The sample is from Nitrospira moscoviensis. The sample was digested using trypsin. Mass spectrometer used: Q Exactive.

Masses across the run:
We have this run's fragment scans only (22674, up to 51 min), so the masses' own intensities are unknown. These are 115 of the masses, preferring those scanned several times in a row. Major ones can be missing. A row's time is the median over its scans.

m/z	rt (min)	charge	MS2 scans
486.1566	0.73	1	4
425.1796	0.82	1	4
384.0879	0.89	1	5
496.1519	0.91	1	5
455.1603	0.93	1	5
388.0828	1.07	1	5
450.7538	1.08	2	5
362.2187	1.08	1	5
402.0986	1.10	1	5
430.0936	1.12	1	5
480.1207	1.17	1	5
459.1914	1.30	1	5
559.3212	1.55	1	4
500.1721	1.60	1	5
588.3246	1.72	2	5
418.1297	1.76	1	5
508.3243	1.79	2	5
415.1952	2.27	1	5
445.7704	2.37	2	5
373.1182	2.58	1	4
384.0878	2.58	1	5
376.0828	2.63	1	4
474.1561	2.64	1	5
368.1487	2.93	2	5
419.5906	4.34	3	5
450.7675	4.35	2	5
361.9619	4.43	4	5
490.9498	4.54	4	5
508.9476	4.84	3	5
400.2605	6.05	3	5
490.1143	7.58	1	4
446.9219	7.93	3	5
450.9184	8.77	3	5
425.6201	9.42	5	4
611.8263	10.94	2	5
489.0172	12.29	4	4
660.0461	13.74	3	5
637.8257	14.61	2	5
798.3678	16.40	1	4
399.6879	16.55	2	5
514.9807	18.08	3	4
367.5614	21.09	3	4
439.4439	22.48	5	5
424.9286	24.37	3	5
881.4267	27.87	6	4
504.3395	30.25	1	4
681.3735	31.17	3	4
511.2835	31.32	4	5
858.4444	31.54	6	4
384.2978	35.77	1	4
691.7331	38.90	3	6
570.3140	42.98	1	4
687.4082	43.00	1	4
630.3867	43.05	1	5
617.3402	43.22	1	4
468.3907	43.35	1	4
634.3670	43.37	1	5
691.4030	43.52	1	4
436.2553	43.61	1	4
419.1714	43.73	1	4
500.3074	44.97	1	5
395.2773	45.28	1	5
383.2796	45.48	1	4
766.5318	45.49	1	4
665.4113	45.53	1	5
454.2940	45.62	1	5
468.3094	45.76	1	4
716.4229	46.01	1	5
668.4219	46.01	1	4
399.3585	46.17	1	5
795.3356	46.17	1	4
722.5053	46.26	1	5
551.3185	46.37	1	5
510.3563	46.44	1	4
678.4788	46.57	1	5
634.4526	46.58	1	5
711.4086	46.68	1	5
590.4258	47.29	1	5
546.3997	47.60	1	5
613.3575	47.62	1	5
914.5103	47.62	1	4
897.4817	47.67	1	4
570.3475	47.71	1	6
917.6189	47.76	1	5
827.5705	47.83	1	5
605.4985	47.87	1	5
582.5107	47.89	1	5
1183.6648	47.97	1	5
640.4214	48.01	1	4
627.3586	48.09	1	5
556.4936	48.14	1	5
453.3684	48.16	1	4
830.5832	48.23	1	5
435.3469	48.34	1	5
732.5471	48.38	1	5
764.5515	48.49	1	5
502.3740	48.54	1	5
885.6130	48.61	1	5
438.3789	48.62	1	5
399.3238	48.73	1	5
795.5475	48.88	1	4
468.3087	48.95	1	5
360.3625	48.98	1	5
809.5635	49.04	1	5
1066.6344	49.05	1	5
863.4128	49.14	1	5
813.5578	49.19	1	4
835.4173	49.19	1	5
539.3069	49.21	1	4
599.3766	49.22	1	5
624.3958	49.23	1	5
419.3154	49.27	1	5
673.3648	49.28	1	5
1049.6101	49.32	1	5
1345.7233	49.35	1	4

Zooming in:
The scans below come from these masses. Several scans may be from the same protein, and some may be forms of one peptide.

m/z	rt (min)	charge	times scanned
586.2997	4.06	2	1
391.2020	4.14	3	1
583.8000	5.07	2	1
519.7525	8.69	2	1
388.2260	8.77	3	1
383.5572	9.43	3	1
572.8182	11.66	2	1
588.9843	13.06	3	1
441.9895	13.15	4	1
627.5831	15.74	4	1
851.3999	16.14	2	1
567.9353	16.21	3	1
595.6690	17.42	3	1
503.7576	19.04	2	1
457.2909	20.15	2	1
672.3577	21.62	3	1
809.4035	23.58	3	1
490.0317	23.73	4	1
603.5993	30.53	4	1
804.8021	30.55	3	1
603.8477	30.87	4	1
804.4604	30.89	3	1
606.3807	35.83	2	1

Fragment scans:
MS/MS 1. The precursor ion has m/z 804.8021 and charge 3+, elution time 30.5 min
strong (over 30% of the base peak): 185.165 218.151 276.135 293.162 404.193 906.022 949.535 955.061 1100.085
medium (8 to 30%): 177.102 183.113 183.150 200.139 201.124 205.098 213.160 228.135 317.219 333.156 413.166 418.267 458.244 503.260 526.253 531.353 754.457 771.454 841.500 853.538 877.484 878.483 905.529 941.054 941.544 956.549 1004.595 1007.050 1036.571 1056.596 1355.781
Call: AGFQVVEAVRLGKPADEILTVAK selected as M+1 (0.90)
Peaks accounted for: 177.10: GF-CO internal; 200.14: y2-H2O; 201.12: y2-NH3; 205.10: GF internal; 218.15: y2; 228.14: QV internal; 276.14: b3; 317.22: y3; 333.16: GFQ internal; 404.19: b4; 413.17: PADE internal; 418.27: y4; 503.26: b5; 526.25: PADEI internal; 531.35: y5; 905.53: y17++; 955.06: y18++; 1004.60: y19++; 1056.60: y10; 1355.78: b13

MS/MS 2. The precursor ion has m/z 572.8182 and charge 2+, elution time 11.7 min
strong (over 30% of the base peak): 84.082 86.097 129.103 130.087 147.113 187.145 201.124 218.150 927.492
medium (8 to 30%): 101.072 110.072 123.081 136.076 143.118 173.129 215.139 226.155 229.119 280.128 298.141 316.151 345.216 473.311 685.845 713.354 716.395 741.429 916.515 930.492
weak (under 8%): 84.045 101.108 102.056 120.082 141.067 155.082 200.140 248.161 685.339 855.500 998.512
Call: TLAARIDADAK (0.90)
Peaks accounted for: 84.08: imm(K-NH3); 86.10: imm(L/I); 101.11: imm(K); 129.10: y1-H2O; 130.09: y1-NH3; 147.11: y1; 187.15: a2; 200.14: y2-H2O; 201.12: y2-NH3; 215.14: b2; 218.15: y2; 229.12: ID internal; 316.15: y3-NH3; 741.43: b7; 927.49: b9

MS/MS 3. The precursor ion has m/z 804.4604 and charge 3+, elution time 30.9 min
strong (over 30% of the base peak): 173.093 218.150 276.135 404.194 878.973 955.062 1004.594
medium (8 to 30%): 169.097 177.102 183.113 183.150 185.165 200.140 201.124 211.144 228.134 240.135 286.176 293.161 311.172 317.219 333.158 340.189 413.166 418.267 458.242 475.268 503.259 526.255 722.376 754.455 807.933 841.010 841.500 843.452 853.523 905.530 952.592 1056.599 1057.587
Call: AGFQVVEAVRLGKPADEILTVAK (0.90)
Peaks accounted for: 169.10: PA internal; 200.14: y2-H2O; 201.12: y2-NH3; 218.15: y2; 228.13: QV internal; 276.14: b3; 317.22: y3; 333.16: GFQ internal; 404.19: b4; 413.17: PADE internal; 418.27: y4; 475.27: a5; 503.26: b5; 526.26: PADEI internal; 841.01: y16++; 905.53: y17++; 955.06: y18++; 1004.59: y19++; 1056.60: y10; 1057.59: b10

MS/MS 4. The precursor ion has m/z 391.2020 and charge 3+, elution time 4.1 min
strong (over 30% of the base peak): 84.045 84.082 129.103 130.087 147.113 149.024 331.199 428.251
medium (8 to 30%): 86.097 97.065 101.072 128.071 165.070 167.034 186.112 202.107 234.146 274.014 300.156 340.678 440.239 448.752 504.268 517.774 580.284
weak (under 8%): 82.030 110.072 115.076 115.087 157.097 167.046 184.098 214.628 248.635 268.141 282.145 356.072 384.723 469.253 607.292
Call: M(+15.99)QQRPSPPSK (0.99)
Peaks accounted for: 84.05: imm(Q-NH3); 84.08: imm(K-NH3); 101.07: imm(Q); 129.10: y1-H2O; 130.09: y1-NH3; 147.11: y1; 157.10: y3-H2O++; 214.63: y4++; 234.15: y2; 282.15: PSP internal; 331.20: y3; 384.72: y7++; 428.25: y4; 440.24: y8-NH3++; 448.75: y8++; 469.25: QRPS internal; 504.27: y9-NH3++

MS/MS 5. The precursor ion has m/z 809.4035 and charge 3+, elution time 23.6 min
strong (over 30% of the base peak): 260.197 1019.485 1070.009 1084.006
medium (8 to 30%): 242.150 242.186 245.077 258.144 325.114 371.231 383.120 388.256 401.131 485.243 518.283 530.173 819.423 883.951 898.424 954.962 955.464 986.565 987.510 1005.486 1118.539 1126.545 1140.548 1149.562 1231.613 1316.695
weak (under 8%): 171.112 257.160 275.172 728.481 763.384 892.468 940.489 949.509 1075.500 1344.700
Call: (-17.03)-QSSDELAQRGAQQRQELEELK (0.90)
Peaks accounted for: 242.19: y2-H2O; 245.08: DE internal; 260.20: y2; 371.23: y3-H2O; 383.12: b4-H2O; 401.13: b4; 518.28: y4; 530.17: b5; 892.47: y15++; 898.42: b16++; 954.96: b17++; 955.46: b17++ M+1; 1019.49: b18++; 1075.50: b19-NH3++; 1084.01: b19++; 1140.55: b20++; 1149.56: y20-NH3++

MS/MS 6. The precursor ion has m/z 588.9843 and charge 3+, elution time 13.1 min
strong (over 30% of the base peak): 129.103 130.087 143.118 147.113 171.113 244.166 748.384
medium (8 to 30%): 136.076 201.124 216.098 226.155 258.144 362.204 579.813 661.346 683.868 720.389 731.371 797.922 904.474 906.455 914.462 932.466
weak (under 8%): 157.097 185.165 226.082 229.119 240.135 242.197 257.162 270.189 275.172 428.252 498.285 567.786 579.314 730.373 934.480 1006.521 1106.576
Call: GLVENQHRLEQVSQK (0.99)
Peaks accounted for: 129.10: y1-H2O; 130.09: y1-NH3; 143.12: a2; 147.11: y1; 171.11: b2; 201.12: VE-CO internal; 216.10: SQ internal; 229.12: VE internal; 257.16: y2-H2O; 258.14: y2-NH3; 275.17: y2; 362.20: y3; 683.87: y11++; 748.38: y12++; 797.92: y13++; 934.48: b8

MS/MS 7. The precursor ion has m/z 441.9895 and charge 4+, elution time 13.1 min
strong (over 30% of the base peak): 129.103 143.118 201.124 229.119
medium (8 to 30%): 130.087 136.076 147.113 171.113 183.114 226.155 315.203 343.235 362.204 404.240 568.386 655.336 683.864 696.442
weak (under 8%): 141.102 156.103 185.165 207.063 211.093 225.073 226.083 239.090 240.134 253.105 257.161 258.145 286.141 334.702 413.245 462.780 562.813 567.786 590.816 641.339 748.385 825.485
The same neutral mass as scan 6, in a different charge state and at about the same time. The peaks in common include scan 6's b2, y1, y3, y11++ and y12++.
Call: GLVENQHRLEQVSQK (0.90)
Peaks accounted for: 129.10: y1-H2O; 130.09: y1-NH3; 143.12: a2; 147.11: y1; 171.11: b2; 257.16: y2-H2O; 258.15: y2-NH3; 362.20: y3; 562.81: y9++; 683.86: y11++; 748.39: y12++

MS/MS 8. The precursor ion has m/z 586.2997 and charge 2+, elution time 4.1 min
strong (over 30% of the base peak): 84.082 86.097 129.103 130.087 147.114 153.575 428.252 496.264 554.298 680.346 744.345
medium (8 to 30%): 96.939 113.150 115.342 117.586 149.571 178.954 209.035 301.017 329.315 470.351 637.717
Call: M(+15.99)QQRPSPPSK (0.60)
Peaks accounted for: 84.08: imm(K-NH3); 129.10: y1-H2O; 130.09: y1-NH3; 147.11: y1; 428.25: y4; 496.26: b4-CH4SO; 554.30: parent-CH4SO++; 680.35: b6-CH4SO; 744.35: b6

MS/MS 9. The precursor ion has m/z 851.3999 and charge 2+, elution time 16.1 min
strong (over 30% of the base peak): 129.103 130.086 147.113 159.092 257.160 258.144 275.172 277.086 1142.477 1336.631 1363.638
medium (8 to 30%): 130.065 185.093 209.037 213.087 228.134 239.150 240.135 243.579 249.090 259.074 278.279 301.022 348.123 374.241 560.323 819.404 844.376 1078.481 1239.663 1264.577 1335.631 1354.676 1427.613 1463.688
Call: M(+15.99)EADSTTRYAWVQK (0.99)
Peaks accounted for: 129.10: y1-H2O; 130.09: y1-NH3; 147.11: y1; 159.09: imm(W); 213.09: b2-CH4SO; 228.13: VQ internal; 249.09: a2; 257.16: y2-H2O; 258.14: y2-NH3; 259.07: b2-H2O; 275.17: y2; 277.09: b2; 348.12: b3; 374.24: y3; 560.32: y4; 819.40: parent-CH4SO++; 844.38: b8-CH4SO; 1078.48: b10-CH4SO; 1142.48: b10; 1239.66: y10; 1354.68: y11; 1363.64: b12-CH4SO; 1427.61: b12

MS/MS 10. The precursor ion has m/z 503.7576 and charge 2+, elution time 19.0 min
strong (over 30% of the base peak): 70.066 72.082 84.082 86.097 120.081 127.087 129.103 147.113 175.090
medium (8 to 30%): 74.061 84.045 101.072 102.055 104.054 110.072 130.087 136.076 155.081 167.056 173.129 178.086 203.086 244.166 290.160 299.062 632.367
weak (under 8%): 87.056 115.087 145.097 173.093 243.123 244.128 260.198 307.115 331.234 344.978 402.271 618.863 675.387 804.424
Call: AMEAAMAALK (0.99)
Peaks accounted for: 84.05: imm(E-H2O); 84.08: imm(K-NH3); 86.10: imm(L/I); 102.06: imm(E); 104.05: imm(M); 129.10: y1-H2O; 130.09: y1-NH3; 147.11: y1; 175.09: a2; 203.09: b2; 260.20: y2; 331.23: y3; 402.27: y4; 675.39: y7; 804.42: y8

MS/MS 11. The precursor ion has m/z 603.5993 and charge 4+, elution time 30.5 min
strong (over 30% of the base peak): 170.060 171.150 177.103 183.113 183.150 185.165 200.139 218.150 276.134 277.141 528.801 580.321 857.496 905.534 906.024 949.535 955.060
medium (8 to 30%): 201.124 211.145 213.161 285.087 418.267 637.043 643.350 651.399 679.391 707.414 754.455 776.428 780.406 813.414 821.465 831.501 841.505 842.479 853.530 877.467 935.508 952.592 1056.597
The same neutral mass as scan 3, at another charge and at about the same time. The peaks in common include that scan's b3, y2, y4, y10, y17++ and y18++.
Call: AGFQVVEAVRLGKPADEILTVAK (0.90)
Peaks accounted for: 200.14: y2-H2O; 201.12: y2-NH3; 218.15: y2; 276.13: b3; 418.27: y4; 528.80: y10++; 637.04: y18+++; 905.53: y17++; 955.06: y18++; 1056.60: y10

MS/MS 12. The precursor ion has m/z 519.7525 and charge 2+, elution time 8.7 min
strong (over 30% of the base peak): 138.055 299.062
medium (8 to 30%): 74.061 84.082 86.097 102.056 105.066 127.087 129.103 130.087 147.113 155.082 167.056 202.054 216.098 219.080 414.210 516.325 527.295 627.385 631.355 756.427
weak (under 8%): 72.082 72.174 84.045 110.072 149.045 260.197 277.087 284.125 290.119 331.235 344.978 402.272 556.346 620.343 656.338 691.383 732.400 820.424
Compared with scan 10, this peptide measures about 31.99 Da heavier. Recurring here: scan 10's y1, y2, y3 and y4.
Call: AM(+15.99)EAAM(+15.99)AALK (0.99)
Peaks accounted for: 84.05: imm(E-H2O); 84.08: imm(K-NH3); 86.10: imm(L/I); 102.06: imm(E); 129.10: y1-H2O; 130.09: y1-NH3; 147.11: y1; 155.08: b2-CH4SO; 219.08: b2; 260.20: y2; 284.13: b3-CH4SO; 290.12: AAM(+15.99) internal; 331.24: y3; 402.27: y4; 556.35: y6-CH4SO; 620.34: y6; 627.39: y7-CH4SO; 691.38: y7; 756.43: y8-CH4SO; 820.42: y8

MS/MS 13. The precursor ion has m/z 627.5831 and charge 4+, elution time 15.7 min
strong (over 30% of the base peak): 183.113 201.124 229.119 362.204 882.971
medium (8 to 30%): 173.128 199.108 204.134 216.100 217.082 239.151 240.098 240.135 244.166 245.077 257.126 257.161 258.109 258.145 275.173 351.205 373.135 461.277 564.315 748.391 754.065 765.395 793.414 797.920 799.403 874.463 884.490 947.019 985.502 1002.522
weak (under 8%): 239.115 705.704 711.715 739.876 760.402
Call: LDEQQKGLVENQHRLEQVSQK selected as M+1 (0.90)
Peaks accounted for: 201.12: a2; 216.10: SQ internal; 217.08: DE-CO internal; 229.12: b2; 240.10: EQ-H2O internal; 245.08: DE internal; 257.13: QQ internal; 257.16: y2-H2O; 258.11: EQ internal; 258.15: y2-NH3; 275.17: y2; 362.20: y3; 373.14: DEQ internal; 461.28: y4; 739.88: y12-NH3++; 748.39: y12++; 797.92: y13++; 799.40: b7; 874.46: y15-NH3++; 882.97: y15++; 947.02: y16++; 1002.52: y17-NH3++

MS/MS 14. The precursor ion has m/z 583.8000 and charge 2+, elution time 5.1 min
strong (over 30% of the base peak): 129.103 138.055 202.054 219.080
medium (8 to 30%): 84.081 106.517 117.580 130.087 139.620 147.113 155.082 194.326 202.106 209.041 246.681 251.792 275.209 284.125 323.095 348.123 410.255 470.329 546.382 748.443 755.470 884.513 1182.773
Relative to scan 12, the neutral mass is about 128.09 Da heavier. Recurring here: that scan's b2 and y1. Moved by the same mass: scan 12's y6 to 748.44 (y7 here).
Call: AM(+15.99)EAAM(+15.99)AALKK (0.99)
Peaks accounted for: 84.08: imm(K-NH3); 129.10: y1-H2O; 130.09: y1-NH3; 147.11: y1; 155.08: b2-CH4SO; 219.08: b2; 275.21: y2; 284.13: b3-CH4SO; 348.12: b3; 748.44: y7

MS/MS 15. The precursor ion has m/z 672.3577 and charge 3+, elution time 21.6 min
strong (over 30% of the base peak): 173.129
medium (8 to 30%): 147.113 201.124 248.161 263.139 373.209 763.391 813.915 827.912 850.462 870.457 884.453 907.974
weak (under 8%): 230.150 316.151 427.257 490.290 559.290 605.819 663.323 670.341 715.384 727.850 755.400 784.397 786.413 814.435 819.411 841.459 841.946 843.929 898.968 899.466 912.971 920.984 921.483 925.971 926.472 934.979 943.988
Call: SLDNQDARVAARIDEITK (0.90)
Peaks accounted for: 147.11: y1; 173.13: a2; 201.12: b2; 230.15: y2-H2O; 248.16: y2; 316.15: b3; 490.29: y4; 763.39: b14++; 827.91: b15++; 841.46: y15-H2O++; 841.95: y15-NH3++; 850.46: y15++; 884.45: b16++; 898.97: y16-H2O++; 899.47: y16-NH3++; 907.97: y16++; 925.97: b17-H2O++; 926.47: b17-NH3++; 934.98: b17++

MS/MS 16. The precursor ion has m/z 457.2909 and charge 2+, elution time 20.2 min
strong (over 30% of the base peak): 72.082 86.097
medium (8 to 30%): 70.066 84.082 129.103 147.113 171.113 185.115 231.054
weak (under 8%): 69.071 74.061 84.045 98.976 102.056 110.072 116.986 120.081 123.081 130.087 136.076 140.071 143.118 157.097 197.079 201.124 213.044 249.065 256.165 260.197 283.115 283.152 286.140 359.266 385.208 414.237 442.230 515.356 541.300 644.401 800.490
Call: IGVEGVVIK (0.99)
Peaks accounted for: 72.08: imm(V); 84.05: imm(E-H2O); 84.08: imm(K-NH3); 86.10: imm(L/I); 102.06: imm(E); 129.10: y1-H2O; 130.09: y1-NH3; 143.12: a2; 147.11: y1; 157.10: GV internal; 171.11: b2; 256.17: GVV internal; 260.20: y2; 286.14: GVE internal; 359.27: y3; 385.21: VEGV internal; 515.36: y5; 644.40: y6; 800.49: y8

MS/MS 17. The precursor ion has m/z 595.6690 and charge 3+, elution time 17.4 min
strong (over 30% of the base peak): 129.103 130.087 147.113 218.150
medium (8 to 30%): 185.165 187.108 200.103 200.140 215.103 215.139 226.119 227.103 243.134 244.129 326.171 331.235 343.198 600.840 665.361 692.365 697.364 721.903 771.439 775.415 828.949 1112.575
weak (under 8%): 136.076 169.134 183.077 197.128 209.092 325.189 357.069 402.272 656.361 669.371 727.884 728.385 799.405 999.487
Call: KDVIEAVQRTNEALAK (0.99)
Peaks accounted for: 129.10: y1-H2O; 130.09: y1-NH3; 147.11: y1; 187.11: DV-CO internal; 200.14: y2-H2O; 215.10: DV internal; 215.14: IE-CO internal; 218.15: y2; 226.12: b2-H2O; 227.10: b2-NH3; 243.13: IE internal; 244.13: b2; 325.19: b3-H2O; 326.17: b3-NH3; 331.24: y3; 343.20: b3; 402.27: y4; 600.84: y11++; 656.36: b6; 665.36: y12++; 692.37: b12++; 721.90: y13++; 727.88: b13++; 728.39: b13++ M+1; 771.44: y14++; 775.42: b14-H2O++; 828.95: y15++

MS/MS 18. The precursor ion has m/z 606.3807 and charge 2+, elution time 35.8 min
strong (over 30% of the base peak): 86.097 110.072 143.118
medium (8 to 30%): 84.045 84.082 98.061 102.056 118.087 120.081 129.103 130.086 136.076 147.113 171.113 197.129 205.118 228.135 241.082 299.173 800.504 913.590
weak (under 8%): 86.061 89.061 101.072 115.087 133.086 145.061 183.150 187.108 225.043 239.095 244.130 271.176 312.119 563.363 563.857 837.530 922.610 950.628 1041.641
Call: GLGAIGRVLLGSV (0.99)
Peaks accounted for: 86.10: imm(L/I); 118.09: y1; 143.12: a2; 145.06: GS internal; 171.11: b2; 187.11: y2-H2O; 205.12: y2; 228.14: b3; 244.13: y3-H2O; 271.18: a4; 299.17: b4; 800.50: y8; 837.53: b9; 913.59: y9; 950.63: b10; 1041.64: y11

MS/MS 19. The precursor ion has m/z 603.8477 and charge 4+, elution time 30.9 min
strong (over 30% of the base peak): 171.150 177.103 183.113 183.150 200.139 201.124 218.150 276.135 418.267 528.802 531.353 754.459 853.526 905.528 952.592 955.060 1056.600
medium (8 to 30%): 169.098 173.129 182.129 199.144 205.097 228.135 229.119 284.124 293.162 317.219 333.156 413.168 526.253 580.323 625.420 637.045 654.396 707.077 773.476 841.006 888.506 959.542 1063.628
Call: AGFQVVEAVRLGKPADEILTVAK selected as M+1 (0.90) / AGFQ(+0.98)VVEAVRLGKPADEILTVAK (0.05)
Fragments explained for the leading candidate: 169.10: PA internal; 171.15: VV-CO internal; 177.10: GF-CO internal; 199.14: VV internal; 200.14: y2-H2O; 201.12: y2-NH3; 205.10: GF internal; 218.15: y2; 228.14: QV internal; 229.12: VE internal; 276.14: b3; 284.12: PAD internal; 317.22: y3; 333.16: GFQ internal; 413.17: PADE internal; 418.27: y4; 526.25: PADEI internal; 528.80: y10++; 531.35: y5; 637.05: y18+++; 773.48: y7; 841.01: y16++; 888.51: y8; 905.53: y17++; 955.06: y18++; 959.54: y9; 1056.60: y10

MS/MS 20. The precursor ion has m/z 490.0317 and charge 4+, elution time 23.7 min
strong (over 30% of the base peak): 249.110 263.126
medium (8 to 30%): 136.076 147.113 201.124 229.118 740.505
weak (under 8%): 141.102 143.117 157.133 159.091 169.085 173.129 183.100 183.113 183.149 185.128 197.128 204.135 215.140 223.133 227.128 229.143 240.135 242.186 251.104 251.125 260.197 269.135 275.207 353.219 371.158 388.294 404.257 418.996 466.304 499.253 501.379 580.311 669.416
Call: VELDYPGSEKVPAALLKK (0.90)
Peaks accounted for: 136.08: imm(Y); 147.11: y1; 201.12: a2; 229.12: b2; 240.14: PAA internal; 275.21: y2; 353.22: PAAL internal; 371.16: PGSE internal; 388.29: y3; 466.30: PAALL internal; 499.25: PGSEK internal; 501.38: y4; 669.42: y13++; 740.51: y7

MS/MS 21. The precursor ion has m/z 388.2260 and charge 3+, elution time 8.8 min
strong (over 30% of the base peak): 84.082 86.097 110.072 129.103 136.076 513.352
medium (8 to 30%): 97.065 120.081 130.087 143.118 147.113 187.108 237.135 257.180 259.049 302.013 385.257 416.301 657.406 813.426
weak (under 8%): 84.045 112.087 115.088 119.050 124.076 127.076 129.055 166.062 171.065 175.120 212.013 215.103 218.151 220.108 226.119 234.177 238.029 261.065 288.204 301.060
Call: YKDVGSPLRK (0.90)
Peaks accounted for: 84.08: imm(K-NH3); 86.10: imm(L/I); 112.09: imm(R-NH3); 129.10: y1-H2O; 130.09: y1-NH3; 136.08: imm(Y); 147.11: y1; 257.18: y4++; 416.30: y3; 513.35: y4; 657.41: y6

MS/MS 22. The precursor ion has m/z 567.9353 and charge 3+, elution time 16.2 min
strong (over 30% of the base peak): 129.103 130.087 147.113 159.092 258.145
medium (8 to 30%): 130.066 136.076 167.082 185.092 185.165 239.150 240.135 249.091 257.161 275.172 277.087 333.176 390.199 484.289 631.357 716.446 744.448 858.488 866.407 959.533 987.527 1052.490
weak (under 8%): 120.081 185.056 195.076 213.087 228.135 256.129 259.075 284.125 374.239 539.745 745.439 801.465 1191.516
The same neutral mass as scan 9, in a different charge state and at about the same time. Recurring here: scan 9's b2, y1, y2 and y3.
Call: M(+15.99)EADSTTRYAWVQK (0.90)
Peaks accounted for: 129.10: y1-H2O; 130.09: y1-NH3; 136.08: imm(Y); 147.11: y1; 159.09: imm(W); 213.09: b2-CH4SO; 228.14: VQ internal; 249.09: a2; 257.16: y2-H2O; 258.15: y2-NH3; 259.08: b2-H2O; 275.17: y2; 277.09: b2; 284.13: b3-CH4SO; 374.24: y3; 631.36: y5
Apparently also in the isolation window: VLRDFIGGEK [z=2] - 333.18: y3; 390.20: y4; 484.29: b4; 801.47: b7; 858.49: b8; 987.53: b9

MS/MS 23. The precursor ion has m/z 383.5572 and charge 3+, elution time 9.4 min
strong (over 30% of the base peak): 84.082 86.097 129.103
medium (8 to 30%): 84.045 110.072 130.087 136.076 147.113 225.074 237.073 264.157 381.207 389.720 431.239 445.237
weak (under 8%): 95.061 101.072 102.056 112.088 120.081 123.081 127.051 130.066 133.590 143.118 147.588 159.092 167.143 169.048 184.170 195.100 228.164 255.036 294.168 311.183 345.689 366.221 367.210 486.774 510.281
Call: RVRDYAQIK (0.99)
Peaks accounted for: 84.05: imm(Q-NH3); 84.08: imm(K-NH3); 86.10: imm(L/I); 101.07: imm(Q); 112.09: imm(R-NH3); 129.10: y1-H2O; 130.09: y1-NH3; 136.08: imm(Y); 147.11: y1; 264.16: b4++; 345.69: b5++; 381.21: b6++; 445.24: b7++; 510.28: b4-NH3

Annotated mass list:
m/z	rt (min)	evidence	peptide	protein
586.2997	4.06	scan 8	M(+15.99)QQRPSPPSK (uncertain)	Putative Tol-Pal system protein YbgF (Modular protein) (A0A0K2GGL8), if the peptide is right
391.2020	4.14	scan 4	M(+15.99)QQRPSPPSK	Putative Tol-Pal system protein YbgF (Modular protein) (A0A0K2GGL8)
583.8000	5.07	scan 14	AM(+15.99)EAAM(+15.99)AALKK	Putative Tol-Pal system protein YbgF (Modular protein) (A0A0K2GGL8)
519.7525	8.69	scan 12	AM(+15.99)EAAM(+15.99)AALK	Putative Tol-Pal system protein YbgF (Modular protein) (A0A0K2GGL8)
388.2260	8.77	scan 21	YKDVGSPLRK	Putative Peptidase S49, signal peptide peptidase SppA (A0A0K2G741)
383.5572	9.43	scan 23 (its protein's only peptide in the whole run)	RVRDYAQIK	ruvB (rests on one peptide)
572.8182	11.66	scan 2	TLAARIDADAK	Putative Tol-Pal system protein YbgF (Modular protein) (A0A0K2GGL8)
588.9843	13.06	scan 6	GLVENQHRLEQVSQK	Putative Tol-Pal system protein YbgF (Modular protein) (A0A0K2GGL8)
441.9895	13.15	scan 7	GLVENQHRLEQVSQK	Putative Tol-Pal system protein YbgF (Modular protein) (A0A0K2GGL8)
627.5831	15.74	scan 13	LDEQQKGLVENQHRLEQVSQK selected as M+1	Putative Tol-Pal system protein YbgF (Modular protein) (A0A0K2GGL8)
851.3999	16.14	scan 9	M(+15.99)EADSTTRYAWVQK	Putative Tol-Pal system protein YbgF (Modular protein) (A0A0K2GGL8)
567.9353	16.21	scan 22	M(+15.99)EADSTTRYAWVQK	Putative Tol-Pal system protein YbgF (Modular protein) (A0A0K2GGL8)
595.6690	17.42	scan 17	KDVIEAVQRTNEALAK	Putative Tol-Pal system protein YbgF (Modular protein) (A0A0K2GGL8)
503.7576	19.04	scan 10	AMEAAMAALK	Putative Tol-Pal system protein YbgF (Modular protein) (A0A0K2GGL8)
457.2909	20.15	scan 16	IGVEGVVIK	Putative Peptidase S49, signal peptide peptidase SppA (A0A0K2G741)
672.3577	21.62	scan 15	SLDNQDARVAARIDEITK	Putative Tol-Pal system protein YbgF (Modular protein) (A0A0K2GGL8)
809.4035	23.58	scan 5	(-17.03)-QSSDELAQRGAQQRQELEELK	Putative Tol-Pal system protein YbgF (Modular protein) (A0A0K2GGL8)
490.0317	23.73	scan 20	VELDYPGSEKVPAALLKK	Putative Tol-Pal system protein YbgF (Modular protein) (A0A0K2GGL8)
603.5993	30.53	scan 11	AGFQVVEAVRLGKPADEILTVAK	Putative Universal stress protein UspA (A0A0K2GH77)
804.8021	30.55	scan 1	AGFQVVEAVRLGKPADEILTVAK selected as M+1	Putative Universal stress protein UspA (A0A0K2GH77)
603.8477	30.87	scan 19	AGFQVVEAVRLGKPADEILTVAK selected as M+1	Putative Universal stress protein UspA (A0A0K2GH77)
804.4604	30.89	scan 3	AGFQVVEAVRLGKPADEILTVAK	Putative Universal stress protein UspA (A0A0K2GH77)
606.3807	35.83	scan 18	GLGAIGRVLLGSV	Putative Universal stress protein UspA (A0A0K2GH77)

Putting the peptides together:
- Scans 1, 3, 11, 18 and 19: 2 peptides of Putative Universal stress protein UspA (NITMOv2_3819, A0A0K2GH77). These scans cover residues 222-244 and 257-269 of its 285 residues.
- Scans 2, 4, 5, 6, 7, 9, 10, 12, 13, 14, 15, 17, 20 and 22: 11 peptides of Putative Tol-Pal system protein YbgF (Modular protein) (NITMOv2_3694, A0A0K2GGL8). These scans cover residues 55-75, 124-181, 187-207, 238-248, 336-345 and 468-485 of its 529 residues. Scan 8 may belong here too.
- Scans 16 and 21: 2 peptides of Putative Peptidase S49, signal peptide peptidase SppA (NITMOv2_0360, A0A0K2G741). These scans cover residues 161-169 and 173-182 of its 300 residues.